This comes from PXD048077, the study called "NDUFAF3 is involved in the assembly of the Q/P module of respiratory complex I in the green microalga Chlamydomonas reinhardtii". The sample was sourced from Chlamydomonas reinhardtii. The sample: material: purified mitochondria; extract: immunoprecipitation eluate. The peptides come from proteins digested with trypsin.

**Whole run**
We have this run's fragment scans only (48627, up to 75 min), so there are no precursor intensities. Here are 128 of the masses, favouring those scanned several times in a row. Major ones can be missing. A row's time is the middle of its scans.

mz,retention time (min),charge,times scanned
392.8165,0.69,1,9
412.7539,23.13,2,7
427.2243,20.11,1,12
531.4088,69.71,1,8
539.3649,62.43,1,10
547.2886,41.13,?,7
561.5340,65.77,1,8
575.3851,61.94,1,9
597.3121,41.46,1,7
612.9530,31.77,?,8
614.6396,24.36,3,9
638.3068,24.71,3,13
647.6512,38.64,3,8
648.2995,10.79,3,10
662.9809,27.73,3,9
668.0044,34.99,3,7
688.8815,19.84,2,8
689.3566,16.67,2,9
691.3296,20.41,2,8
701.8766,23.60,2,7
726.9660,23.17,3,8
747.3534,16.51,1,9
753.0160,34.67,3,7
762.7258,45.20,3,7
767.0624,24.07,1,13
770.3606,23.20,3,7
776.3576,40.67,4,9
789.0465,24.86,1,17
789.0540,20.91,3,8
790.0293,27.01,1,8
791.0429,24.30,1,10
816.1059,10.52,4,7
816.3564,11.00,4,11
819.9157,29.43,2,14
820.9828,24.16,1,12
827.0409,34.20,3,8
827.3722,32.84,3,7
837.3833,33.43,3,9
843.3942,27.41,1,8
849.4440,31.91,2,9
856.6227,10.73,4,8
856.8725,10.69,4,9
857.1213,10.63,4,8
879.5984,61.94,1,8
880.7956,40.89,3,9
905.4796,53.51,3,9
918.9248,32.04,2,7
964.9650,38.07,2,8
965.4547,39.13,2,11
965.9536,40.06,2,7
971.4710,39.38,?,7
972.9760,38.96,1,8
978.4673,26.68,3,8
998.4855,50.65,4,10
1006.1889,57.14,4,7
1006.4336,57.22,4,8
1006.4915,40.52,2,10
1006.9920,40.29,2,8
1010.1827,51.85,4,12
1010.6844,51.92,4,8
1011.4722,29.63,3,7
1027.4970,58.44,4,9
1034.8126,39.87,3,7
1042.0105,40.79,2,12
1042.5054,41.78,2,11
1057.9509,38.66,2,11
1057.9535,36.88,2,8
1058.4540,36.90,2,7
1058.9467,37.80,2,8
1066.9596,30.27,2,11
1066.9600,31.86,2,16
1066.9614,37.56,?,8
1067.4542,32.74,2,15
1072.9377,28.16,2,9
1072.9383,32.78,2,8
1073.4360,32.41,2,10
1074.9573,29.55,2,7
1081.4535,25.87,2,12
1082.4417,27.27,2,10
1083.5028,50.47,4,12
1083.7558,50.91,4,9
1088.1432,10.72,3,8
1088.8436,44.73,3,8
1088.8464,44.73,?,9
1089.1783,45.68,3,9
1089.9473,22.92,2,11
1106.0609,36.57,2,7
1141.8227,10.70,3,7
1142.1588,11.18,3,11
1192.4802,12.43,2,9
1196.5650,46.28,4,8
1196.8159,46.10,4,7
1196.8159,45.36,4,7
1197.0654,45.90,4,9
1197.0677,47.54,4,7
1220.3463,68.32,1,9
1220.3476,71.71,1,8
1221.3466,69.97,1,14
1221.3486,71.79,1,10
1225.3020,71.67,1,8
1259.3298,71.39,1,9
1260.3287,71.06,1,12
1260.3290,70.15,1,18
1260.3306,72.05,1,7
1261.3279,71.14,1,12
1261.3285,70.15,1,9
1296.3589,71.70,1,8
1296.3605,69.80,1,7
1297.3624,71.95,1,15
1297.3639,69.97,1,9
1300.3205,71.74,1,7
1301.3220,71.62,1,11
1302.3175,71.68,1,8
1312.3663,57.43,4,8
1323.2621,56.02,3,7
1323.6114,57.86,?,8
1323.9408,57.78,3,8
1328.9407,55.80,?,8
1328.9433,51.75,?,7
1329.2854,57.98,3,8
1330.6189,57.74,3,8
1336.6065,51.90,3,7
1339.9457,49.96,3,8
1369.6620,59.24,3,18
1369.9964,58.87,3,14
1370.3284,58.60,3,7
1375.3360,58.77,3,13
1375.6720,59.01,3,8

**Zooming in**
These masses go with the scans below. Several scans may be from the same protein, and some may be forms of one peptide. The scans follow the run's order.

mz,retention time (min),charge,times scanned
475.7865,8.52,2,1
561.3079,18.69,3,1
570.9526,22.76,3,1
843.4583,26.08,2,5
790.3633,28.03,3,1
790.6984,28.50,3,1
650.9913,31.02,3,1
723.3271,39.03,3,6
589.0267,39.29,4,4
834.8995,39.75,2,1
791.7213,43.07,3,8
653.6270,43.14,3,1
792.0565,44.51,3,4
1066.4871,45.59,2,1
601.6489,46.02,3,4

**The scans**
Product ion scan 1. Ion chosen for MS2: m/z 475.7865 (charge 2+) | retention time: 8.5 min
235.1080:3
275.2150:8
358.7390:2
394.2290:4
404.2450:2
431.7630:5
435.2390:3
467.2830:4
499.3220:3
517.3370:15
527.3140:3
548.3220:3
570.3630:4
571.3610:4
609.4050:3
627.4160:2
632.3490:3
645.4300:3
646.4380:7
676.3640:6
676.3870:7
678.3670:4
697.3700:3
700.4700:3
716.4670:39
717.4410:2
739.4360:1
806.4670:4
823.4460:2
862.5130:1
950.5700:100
Peak annotations:
235.1080  b2
358.7390  y6²⁺
404.2450  y3
431.7630  y7-NH3²⁺
467.2830  precursor-NH3²⁺
499.3220  y4-H2O
517.3370  y4
627.4160  y5-H2O
645.4300  y5
676.3640  b6
716.4670  y6
862.5130  y7-NH3
950.5700  precursor
Best candidate: AYAKLEKK (confident)
From: Photosystem I reaction center subunit III, chloroplastic (PSAF, P12356)

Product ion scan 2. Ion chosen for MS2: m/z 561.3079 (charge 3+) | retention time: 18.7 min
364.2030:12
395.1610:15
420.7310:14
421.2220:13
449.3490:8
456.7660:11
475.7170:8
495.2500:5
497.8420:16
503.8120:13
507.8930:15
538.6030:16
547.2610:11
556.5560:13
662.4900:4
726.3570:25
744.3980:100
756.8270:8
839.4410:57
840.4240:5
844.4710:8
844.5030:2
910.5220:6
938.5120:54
Peak annotations:
364.2030  b4-H2O
726.3570  b7
744.3980  y7
839.4410  b8
938.5120  b9
Best candidate: ARPGDTQLVPTTAAQR (tentative)
From: RNA helicase (CHLRE_12g540200v5, A0A2K3D6Z4), if the peptide is right

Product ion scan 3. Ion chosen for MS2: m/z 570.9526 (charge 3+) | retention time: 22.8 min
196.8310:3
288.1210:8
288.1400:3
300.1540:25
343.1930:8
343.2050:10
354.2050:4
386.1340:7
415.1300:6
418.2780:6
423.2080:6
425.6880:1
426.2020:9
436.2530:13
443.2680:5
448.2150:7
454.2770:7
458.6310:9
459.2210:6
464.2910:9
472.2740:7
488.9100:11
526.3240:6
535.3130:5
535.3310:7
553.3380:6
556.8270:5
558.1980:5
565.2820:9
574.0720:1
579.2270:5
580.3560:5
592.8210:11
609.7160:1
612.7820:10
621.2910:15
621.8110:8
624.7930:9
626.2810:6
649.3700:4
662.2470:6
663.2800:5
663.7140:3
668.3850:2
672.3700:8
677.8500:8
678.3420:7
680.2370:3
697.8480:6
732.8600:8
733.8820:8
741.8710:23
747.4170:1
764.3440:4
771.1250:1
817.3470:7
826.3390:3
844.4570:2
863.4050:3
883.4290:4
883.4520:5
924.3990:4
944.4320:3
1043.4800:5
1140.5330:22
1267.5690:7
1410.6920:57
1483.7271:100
Peak annotations:
300.1540  b3
565.2820  precursor-NH3³⁺
580.3560  y5
612.7820  y11-NH3²⁺
621.2910  y11²⁺
649.3700  y6-H2O
677.8500  y12²⁺
697.8480  y13-NH3²⁺
732.8600  y14-H2O²⁺
741.8710  y14²⁺
883.4520  y8
1043.4800  y9
1140.5330  y10
Best candidate: DIAGLTPC[+57.0215]SESKAYAK (confident)
From: Photosystem I reaction center subunit III, chloroplastic (PSAF, P12356)

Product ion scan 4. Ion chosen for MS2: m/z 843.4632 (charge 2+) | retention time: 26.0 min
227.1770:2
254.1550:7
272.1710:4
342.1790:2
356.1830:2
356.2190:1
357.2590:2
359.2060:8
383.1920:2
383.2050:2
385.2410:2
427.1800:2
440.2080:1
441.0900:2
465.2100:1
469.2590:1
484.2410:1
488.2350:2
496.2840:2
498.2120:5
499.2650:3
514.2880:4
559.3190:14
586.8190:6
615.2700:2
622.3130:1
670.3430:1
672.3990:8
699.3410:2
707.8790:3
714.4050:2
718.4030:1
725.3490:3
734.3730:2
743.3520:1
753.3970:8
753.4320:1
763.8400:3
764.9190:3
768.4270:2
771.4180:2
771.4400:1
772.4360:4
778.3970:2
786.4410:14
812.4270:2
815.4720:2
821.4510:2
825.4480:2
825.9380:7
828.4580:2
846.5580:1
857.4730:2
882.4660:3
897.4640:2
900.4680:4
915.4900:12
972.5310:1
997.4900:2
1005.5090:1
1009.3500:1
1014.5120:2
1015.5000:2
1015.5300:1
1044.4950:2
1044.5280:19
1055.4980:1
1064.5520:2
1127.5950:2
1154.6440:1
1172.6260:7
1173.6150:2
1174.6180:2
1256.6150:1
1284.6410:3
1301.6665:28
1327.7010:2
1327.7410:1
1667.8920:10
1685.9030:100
Peak annotations:
227.1770  int. LL
254.1550  b3-H2O
272.1710  y2
342.1790  y3-NH3
356.2190  int. LLE
359.2060  y3
385.2410  b4
496.2840  b5-H2O
514.2880  b5
559.3190  y5
586.8190  y10²⁺
672.3990  y6
707.8790  b13²⁺
768.4270  y7-H2O
771.4180  b7
786.4410  y7
882.4660  b8-H2O
897.4640  y8-H2O
900.4680  b8
915.4900  y8
997.4900  b9-NH3
1014.5120  b9
1044.5280  y9
1127.5950  b10
1172.6260  y10
1284.6410  y11-NH3
1301.6665  y11
1327.7010  b12
1685.9030  precursor
Best candidate: GTLLEKEENITVSPR (confident)
From: Photosystem I reaction center subunit III, chloroplastic (PSAF, P12356)

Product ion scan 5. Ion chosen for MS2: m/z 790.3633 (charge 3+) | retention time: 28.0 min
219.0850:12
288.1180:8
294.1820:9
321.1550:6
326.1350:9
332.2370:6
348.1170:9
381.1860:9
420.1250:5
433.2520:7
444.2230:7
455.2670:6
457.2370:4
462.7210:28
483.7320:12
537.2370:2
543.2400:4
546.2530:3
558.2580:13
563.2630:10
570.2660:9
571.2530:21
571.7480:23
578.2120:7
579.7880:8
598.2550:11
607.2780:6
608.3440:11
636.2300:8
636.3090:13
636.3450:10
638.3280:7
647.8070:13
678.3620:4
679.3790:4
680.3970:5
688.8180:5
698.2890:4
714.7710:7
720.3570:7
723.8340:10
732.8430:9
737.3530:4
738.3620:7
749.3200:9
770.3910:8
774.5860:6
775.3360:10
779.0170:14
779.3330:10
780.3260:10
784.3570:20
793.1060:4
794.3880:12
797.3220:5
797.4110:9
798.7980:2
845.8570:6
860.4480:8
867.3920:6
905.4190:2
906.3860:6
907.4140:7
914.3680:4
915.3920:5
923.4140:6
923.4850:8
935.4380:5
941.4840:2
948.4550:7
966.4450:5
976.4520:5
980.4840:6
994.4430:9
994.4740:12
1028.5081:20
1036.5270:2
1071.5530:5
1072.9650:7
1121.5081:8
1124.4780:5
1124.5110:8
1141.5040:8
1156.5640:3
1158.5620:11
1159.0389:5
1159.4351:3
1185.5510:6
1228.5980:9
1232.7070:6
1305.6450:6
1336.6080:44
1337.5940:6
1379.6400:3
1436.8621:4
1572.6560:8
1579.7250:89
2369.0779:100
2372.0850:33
Peak annotations:
288.1180  int. TGE
326.1350  b3-NH3
462.7210  y8-NH3²⁺
537.2370  b5
570.2660  y10-H2O²⁺
571.2530  b11²⁺
598.2550  b12-NH3²⁺
608.3440  y5
636.3090  b6
679.3790  y6
723.8340  y13²⁺
737.3530  b7
779.3330  b15-H2O²⁺
784.3570  precursor-H2O³⁺
794.3880  b8
845.8570  b16²⁺
867.3920  y16²⁺
905.4190  b9-H2O
906.3860  b9-NH3
923.4140  b9
941.4840  y8
976.4520  b10-H2O
994.4740  b10
1028.5081  y9
1124.4780  b11-NH3
1141.5040  b11
1228.5980  y11
2369.0779  precursor
Best candidate: NLDHGVTGEAM[+15.9949]AESFDAFEKGK (confident)
From: 2-oxoglutarate dehydrogenase, mitochondrial (CHLRE_12g537200v5, A0A2K3D581)

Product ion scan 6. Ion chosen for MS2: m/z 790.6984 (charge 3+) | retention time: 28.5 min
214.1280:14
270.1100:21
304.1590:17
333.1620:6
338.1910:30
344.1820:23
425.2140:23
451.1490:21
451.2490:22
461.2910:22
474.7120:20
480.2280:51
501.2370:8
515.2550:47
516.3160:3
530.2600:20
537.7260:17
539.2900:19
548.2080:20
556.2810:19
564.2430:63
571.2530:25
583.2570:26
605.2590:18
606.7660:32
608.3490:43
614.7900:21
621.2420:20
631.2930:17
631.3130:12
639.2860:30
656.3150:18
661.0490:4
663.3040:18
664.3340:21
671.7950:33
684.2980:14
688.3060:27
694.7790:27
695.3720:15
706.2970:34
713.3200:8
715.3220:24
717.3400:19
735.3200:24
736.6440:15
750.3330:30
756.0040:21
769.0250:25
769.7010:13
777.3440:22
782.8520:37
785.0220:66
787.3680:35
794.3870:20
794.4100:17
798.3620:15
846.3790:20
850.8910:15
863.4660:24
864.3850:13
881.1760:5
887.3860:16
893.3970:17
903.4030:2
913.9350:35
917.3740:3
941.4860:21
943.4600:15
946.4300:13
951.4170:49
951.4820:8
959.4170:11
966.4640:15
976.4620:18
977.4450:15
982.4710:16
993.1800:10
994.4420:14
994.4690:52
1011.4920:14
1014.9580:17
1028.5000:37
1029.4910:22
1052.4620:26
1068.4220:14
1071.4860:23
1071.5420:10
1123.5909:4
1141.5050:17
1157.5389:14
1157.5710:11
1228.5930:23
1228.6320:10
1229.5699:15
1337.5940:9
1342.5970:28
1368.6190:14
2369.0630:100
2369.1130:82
Peak annotations:
480.2280  b4
571.2530  b11²⁺
606.7660  b12²⁺
608.3490  y5
614.7900  y11²⁺
656.3150  y12-CH4SO²⁺
688.3060  y12²⁺
706.2970  b14-NH3²⁺
715.3220  y13-NH3²⁺
777.3440  b8-NH3
794.3870  b8
794.4100  y7
941.4860  y8
976.4620  b10-H2O
977.4450  b10-NH3
994.4690  b10
1011.4920  y9-NH3
1028.5000  y9
1071.4860  y20²⁺
1141.5050  b11
1157.5389  y10
1228.5930  y11
Best candidate: NLDHGVTGEAM[+15.9949]AESFDAFEKGK as its M+1 isotope (fairly confident)
From: 2-oxoglutarate dehydrogenase, mitochondrial (CHLRE_12g537200v5, A0A2K3D581)

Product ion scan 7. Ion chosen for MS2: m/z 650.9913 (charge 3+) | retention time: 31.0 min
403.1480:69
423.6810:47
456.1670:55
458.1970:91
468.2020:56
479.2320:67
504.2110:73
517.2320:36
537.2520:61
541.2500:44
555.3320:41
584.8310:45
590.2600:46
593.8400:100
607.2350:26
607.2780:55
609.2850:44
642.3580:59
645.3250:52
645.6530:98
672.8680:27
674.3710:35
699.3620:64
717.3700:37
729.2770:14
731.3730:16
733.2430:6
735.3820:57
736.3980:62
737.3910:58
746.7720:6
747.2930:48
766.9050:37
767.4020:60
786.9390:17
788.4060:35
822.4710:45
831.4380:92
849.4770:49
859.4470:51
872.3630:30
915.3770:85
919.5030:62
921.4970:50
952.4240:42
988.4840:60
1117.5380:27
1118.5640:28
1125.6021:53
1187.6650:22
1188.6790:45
Peak annotations:
403.1480  int. EADS
584.8310  y11-H2O²⁺
590.2600  y5-NH3
593.8400  y11²⁺
607.2350  b5
672.8680  y13²⁺
699.3620  b14-H2O²⁺
717.3700  y6-H2O
735.3820  y6
747.2930  b7-H2O
831.4380  y7-NH3
915.3770  b9-H2O
919.5030  y8
Best candidate: QYEADSAPAVALKATMER (fairly confident)
From: Photosystem I reaction center subunit III, chloroplastic (PSAF, P12356)

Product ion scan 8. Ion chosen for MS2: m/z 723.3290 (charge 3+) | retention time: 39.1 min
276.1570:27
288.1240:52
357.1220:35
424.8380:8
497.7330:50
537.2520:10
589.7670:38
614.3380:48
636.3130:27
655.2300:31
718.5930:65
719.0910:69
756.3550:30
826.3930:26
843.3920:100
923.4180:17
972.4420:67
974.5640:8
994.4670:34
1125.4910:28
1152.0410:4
Compared with scan 5, the neutral mass is about 201.10 Da lighter. Recurring here: scan 5's b6, b9 and b10.
Peak annotations:
276.1570  y2
497.7330  b10²⁺
537.2520  b5
589.7670  b12-H2O²⁺
636.3130  b6
756.3550  y6
843.3920  y7
923.4180  b9
972.4420  y8
994.4670  b10
1125.4910  b11
Best candidate: NLDHGVTGEAMAESFDAFEK (fairly confident)
From: 2-oxoglutarate dehydrogenase, mitochondrial (CHLRE_12g537200v5, A0A2K3D581)

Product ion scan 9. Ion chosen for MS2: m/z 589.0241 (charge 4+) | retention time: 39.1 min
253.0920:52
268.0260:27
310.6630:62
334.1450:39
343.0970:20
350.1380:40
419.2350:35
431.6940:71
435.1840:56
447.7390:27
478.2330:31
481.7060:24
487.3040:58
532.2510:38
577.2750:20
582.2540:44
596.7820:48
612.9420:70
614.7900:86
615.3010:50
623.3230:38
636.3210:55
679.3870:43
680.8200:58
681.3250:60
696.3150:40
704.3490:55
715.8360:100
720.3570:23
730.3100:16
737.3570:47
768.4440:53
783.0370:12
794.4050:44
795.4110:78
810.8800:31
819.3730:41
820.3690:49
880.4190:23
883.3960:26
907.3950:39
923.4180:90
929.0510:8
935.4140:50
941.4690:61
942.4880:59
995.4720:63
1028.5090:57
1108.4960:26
Relative to scan 5, this peptide measures about 16.00 Da lighter. The peaks in common include that scan's b6, b7, b9, y6, y8 and y9. Moved by the same mass, divided by the ion's charge: scan 5's y13²⁺ to 715.8360.
Peak annotations:
350.1380  int. SFD
614.7900  y11²⁺
636.3210  b6
679.3870  y6
715.8360  y13²⁺
737.3570  b7
794.4050  y7
923.4180  b9
941.4690  y8
1028.5090  y9
Best candidate: NLDHGVTGEAMAESFDAFEKGK (fairly confident)
From: 2-oxoglutarate dehydrogenase, mitochondrial (CHLRE_12g537200v5, A0A2K3D581)

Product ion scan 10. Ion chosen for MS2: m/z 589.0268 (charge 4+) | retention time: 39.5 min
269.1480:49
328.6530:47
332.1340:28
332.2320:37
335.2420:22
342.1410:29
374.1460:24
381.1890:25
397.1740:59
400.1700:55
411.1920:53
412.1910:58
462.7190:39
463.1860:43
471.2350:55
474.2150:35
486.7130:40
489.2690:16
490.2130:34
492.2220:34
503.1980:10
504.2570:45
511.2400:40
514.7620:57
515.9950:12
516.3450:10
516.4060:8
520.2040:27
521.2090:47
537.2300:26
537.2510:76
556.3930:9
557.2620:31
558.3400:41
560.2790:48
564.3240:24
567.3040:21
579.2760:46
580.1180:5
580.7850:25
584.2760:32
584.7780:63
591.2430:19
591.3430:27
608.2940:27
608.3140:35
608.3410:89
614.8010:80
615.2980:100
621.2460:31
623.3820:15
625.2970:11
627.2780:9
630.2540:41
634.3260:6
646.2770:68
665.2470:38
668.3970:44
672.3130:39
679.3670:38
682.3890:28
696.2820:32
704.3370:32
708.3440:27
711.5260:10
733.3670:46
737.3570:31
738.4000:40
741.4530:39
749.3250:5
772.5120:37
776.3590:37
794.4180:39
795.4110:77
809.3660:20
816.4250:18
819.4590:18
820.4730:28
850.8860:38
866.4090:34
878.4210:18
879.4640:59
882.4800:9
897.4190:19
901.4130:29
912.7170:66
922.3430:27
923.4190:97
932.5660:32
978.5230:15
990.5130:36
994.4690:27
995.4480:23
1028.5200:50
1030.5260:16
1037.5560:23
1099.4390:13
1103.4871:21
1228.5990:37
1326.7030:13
Same precursor as scan 9 and at about the same time. Shared peaks include scan 9's b7, b9, y7, y9 and y11²⁺.
Peak annotations:
332.2320  y3
462.7190  y8-NH3²⁺
463.1860  b4-NH3
471.2350  y8²⁺
514.7620  y9²⁺
537.2510  b5
579.2760  y10²⁺
584.7780  precursor-NH3⁴⁺
608.3410  y5
614.8010  y11²⁺
615.2980  y11²⁺ M+1
625.2970  y18³⁺
679.3670  y6
737.3570  b7
776.3590  b8-H2O
794.4180  y7
850.8860  y16-NH3²⁺
923.4190  b9
994.4690  b10
1028.5200  y9
1228.5990  y11
Best candidate: NLDHGVTGEAMAESFDAFEKGK (confident)
From: 2-oxoglutarate dehydrogenase, mitochondrial (CHLRE_12g537200v5, A0A2K3D581)

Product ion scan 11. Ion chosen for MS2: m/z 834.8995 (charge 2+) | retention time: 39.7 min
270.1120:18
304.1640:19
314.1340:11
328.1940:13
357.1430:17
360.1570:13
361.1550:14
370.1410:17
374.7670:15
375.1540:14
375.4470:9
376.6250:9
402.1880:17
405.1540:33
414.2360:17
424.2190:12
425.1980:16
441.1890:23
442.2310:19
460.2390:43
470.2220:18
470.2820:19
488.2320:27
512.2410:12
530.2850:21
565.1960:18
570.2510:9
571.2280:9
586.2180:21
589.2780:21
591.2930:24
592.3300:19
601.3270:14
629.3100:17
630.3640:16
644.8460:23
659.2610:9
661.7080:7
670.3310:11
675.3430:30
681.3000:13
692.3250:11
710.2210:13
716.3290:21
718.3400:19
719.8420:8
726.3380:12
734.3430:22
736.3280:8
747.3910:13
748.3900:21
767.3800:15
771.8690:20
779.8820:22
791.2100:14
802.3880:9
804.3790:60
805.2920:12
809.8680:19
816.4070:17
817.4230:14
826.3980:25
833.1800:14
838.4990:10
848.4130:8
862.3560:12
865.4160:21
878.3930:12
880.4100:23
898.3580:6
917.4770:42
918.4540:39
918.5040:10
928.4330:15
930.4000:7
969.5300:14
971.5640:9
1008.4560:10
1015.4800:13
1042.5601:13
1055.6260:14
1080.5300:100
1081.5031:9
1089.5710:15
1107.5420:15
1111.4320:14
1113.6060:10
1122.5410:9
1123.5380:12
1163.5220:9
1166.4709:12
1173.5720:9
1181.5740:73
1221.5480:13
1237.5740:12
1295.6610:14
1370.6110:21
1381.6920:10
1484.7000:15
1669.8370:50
Peak annotations:
270.1120  b3-H2O
304.1640  y2
357.1430  b4-H2O
375.1540  b4
470.2220  b5-H2O
488.2320  b5
591.2930  y9²⁺
675.3430  y5
734.3430  b7-H2O
804.3790  y6
826.3980  precursor-NH3²⁺
1080.5300  y8
1181.5740  y9
1381.6920  y11
Best candidate: EGTSITYLEELEER (confident)
From: 2-oxoglutarate dehydrogenase, mitochondrial (CHLRE_12g537200v5, A0A2K3D581)

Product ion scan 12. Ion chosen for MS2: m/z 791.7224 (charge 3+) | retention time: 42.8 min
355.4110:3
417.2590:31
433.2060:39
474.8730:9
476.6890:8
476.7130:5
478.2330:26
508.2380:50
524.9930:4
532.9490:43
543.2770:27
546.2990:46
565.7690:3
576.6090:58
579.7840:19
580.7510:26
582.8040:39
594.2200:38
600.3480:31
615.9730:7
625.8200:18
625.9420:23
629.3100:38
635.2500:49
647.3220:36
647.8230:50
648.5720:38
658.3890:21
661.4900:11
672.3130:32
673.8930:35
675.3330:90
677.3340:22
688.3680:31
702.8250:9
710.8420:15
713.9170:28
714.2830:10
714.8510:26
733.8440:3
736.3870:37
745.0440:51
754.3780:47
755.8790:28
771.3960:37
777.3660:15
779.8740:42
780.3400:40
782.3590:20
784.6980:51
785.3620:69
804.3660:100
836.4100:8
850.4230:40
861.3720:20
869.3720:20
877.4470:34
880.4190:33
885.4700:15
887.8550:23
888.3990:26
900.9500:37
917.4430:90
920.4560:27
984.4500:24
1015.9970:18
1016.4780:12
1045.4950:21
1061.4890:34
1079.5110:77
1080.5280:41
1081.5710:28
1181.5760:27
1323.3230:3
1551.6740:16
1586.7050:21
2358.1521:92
Compared with scan 11, this peptide measures about 704.36 Da heavier. Shared peaks include that scan's y5, y6, y8 and y9. Shifted by that mass: that scan's b4 to 1079.5110 (b10 here).
Peak annotations:
433.2060  y3
478.2330  int. KDSF
546.2990  y4
647.3220  b12²⁺
647.8230  y10²⁺
675.3330  y5
804.3660  y6
917.4430  y7
1061.4890  b10-H2O
1079.5110  b10
1080.5280  y8
1181.5760  y9
Best candidate: LKDSFNEGTSITYLEELEER (fairly confident)
From: 2-oxoglutarate dehydrogenase, mitochondrial (CHLRE_12g537200v5, A0A2K3D581)

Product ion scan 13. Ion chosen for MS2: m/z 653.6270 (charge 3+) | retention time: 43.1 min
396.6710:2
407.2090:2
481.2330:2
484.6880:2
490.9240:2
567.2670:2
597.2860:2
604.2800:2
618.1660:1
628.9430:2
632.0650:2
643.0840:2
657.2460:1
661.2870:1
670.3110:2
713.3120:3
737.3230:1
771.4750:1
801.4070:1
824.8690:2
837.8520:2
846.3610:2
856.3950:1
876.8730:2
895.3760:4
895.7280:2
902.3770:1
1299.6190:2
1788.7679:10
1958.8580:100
Peak annotations: none
Best candidate: unidentified

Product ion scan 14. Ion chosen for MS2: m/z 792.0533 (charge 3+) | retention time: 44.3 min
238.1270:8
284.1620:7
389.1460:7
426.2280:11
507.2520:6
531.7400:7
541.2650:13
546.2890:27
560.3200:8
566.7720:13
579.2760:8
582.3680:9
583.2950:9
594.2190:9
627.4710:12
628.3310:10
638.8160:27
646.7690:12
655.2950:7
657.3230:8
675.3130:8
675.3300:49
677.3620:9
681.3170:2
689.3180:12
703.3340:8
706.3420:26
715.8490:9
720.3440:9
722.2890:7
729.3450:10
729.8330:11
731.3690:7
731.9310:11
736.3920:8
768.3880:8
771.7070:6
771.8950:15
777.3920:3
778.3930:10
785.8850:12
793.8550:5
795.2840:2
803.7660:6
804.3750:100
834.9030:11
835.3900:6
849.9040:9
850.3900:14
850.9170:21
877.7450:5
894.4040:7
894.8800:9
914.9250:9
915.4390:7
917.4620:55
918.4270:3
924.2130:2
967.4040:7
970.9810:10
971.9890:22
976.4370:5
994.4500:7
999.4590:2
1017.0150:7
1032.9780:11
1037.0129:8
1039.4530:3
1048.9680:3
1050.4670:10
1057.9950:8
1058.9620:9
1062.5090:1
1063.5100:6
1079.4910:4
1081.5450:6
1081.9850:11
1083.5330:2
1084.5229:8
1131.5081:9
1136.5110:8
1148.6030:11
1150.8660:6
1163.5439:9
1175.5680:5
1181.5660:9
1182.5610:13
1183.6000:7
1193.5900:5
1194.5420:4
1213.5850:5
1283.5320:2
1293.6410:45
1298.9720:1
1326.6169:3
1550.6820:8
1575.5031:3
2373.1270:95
Relative to scan 12, this peptide measures about 0.99 Da heavier. Shared peaks include scan 12's y4, y5, y6, y7 and y9.
Peak annotations:
426.2280  b4-H2O
531.7400  b10-H2O²⁺
546.2890  y4
638.8160  b12-H2O²⁺
657.3230  y5-H2O
675.3300  y5
689.3180  b6-NH3
706.3420  b6
720.3440  b13-H2O²⁺
729.3450  b13²⁺
785.8850  b14²⁺
804.3750  y6
834.9030  y14²⁺
835.3900  b7
914.9250  b16²⁺
917.4620  y7
976.4370  b9-NH3
1062.5090  y8-H2O
1063.5100  y8-NH3
1163.5439  y9-H2O
1175.5680  b11-H2O
1181.5660  y9
1182.5610  y9 M+1
1193.5900  b11
Best candidate: LKDSFN[+0.9840]EGTSITYLEELEER (fairly confident)
From: 2-oxoglutarate dehydrogenase, mitochondrial (CHLRE_12g537200v5, A0A2K3D581)

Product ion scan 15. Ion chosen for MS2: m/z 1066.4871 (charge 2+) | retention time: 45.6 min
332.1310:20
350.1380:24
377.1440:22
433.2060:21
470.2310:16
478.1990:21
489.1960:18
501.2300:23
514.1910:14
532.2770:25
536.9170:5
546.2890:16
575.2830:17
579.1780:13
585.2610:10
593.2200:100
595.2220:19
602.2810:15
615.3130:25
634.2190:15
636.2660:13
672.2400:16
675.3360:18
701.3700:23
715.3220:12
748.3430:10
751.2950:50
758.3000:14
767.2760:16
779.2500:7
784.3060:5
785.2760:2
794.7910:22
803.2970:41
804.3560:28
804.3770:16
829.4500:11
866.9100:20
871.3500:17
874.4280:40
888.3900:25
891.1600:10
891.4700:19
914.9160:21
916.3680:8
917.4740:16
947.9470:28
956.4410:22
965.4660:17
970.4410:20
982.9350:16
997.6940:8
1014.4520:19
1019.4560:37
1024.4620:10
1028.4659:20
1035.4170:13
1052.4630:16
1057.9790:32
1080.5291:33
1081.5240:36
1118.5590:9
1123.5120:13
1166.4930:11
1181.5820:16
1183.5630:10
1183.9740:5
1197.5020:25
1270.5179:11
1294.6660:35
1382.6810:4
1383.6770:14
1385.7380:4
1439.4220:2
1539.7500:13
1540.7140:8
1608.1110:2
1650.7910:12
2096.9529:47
Compared with scan 12, the neutral mass is about 241.19 Da lighter. The peaks in common include that scan's y3, y4, y5, y6, y8 and y9.
Peak annotations:
332.1310  b3-H2O
350.1380  b3
433.2060  y3
478.1990  int. SFNE
546.2890  y4
593.2200  b5
675.3360  y5
751.2950  b7
804.3770  y6
917.4740  y7
965.4660  y16²⁺
1024.4620  a10
1035.4170  b10-NH3
1052.4630  b10
1057.9790  precursor-NH3²⁺
1080.5291  y8
1081.5240  y8 M+1
1181.5820  y9
1197.5020  b11-H2O
1294.6660  y10
1539.7500  y13
1650.7910  y14-H2O
Best candidate: DSFNEGTSITYLEELEER (confident)
From: 2-oxoglutarate dehydrogenase, mitochondrial (CHLRE_12g537200v5, A0A2K3D581)

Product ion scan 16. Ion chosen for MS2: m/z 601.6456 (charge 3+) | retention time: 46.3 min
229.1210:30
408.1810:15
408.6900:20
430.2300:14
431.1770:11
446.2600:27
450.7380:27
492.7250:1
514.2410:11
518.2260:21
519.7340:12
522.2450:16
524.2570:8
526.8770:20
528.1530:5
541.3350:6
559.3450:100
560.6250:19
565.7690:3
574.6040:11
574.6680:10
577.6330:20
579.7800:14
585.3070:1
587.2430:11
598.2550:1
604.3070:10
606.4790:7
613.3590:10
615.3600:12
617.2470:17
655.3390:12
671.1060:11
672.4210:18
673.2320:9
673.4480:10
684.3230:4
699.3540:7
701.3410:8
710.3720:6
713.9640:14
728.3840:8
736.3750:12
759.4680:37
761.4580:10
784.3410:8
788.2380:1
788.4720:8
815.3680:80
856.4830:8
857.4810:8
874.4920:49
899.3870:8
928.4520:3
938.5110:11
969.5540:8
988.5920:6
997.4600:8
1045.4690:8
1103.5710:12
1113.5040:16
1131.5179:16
Peak annotations: none
Best candidate: unidentified

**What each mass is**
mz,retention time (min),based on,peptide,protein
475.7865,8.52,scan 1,AYAKLEKK,PSAF
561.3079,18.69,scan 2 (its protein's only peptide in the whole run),ARPGDTQLVPTTAAQR (uncertain),"RNA helicase (A0A2K3D6Z4), if the peptide is right (rests on one peptide)"
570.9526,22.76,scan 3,DIAGLTPC[+57.0215]SESKAYAK,PSAF
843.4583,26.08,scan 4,GTLLEKEENITVSPR,PSAF
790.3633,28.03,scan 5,NLDHGVTGEAM[+15.9949]AESFDAFEKGK,"2-oxoglutarate dehydrogenase, mitochondrial (A0A2K3D581)"
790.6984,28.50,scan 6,NLDHGVTGEAM[+15.9949]AESFDAFEKGK as its M+1 isotope,"2-oxoglutarate dehydrogenase, mitochondrial (A0A2K3D581)"
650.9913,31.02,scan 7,QYEADSAPAVALKATMER,PSAF
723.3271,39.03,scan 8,NLDHGVTGEAMAESFDAFEK,"2-oxoglutarate dehydrogenase, mitochondrial (A0A2K3D581)"
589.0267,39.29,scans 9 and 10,NLDHGVTGEAMAESFDAFEKGK,"2-oxoglutarate dehydrogenase, mitochondrial (A0A2K3D581)"
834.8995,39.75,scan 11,EGTSITYLEELEER,"2-oxoglutarate dehydrogenase, mitochondrial (A0A2K3D581)"
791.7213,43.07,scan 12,LKDSFNEGTSITYLEELEER,"2-oxoglutarate dehydrogenase, mitochondrial (A0A2K3D581)"
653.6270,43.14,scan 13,unlabelled,-
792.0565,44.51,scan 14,LKDSFN[+0.9840]EGTSITYLEELEER,"2-oxoglutarate dehydrogenase, mitochondrial (A0A2K3D581)"
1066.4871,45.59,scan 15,DSFNEGTSITYLEELEER,"2-oxoglutarate dehydrogenase, mitochondrial (A0A2K3D581)"
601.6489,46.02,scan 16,unlabelled,-

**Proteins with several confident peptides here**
- Scans 1, 3, 4 and 7: 4 peptides of Photosystem I reaction center subunit III, chloroplastic (PSAF, P12356). These scans cover residues 63-82, 93-110 and 213-227 of its 227 residues.
- Scans 5, 6, 8, 9, 10, 11, 12, 14 and 15: 5 peptides of 2-oxoglutarate dehydrogenase, mitochondrial (CHLRE_12g537200v5, A0A2K3D581). These scans cover residues 50-69 and 87-108 of its 1042 residues.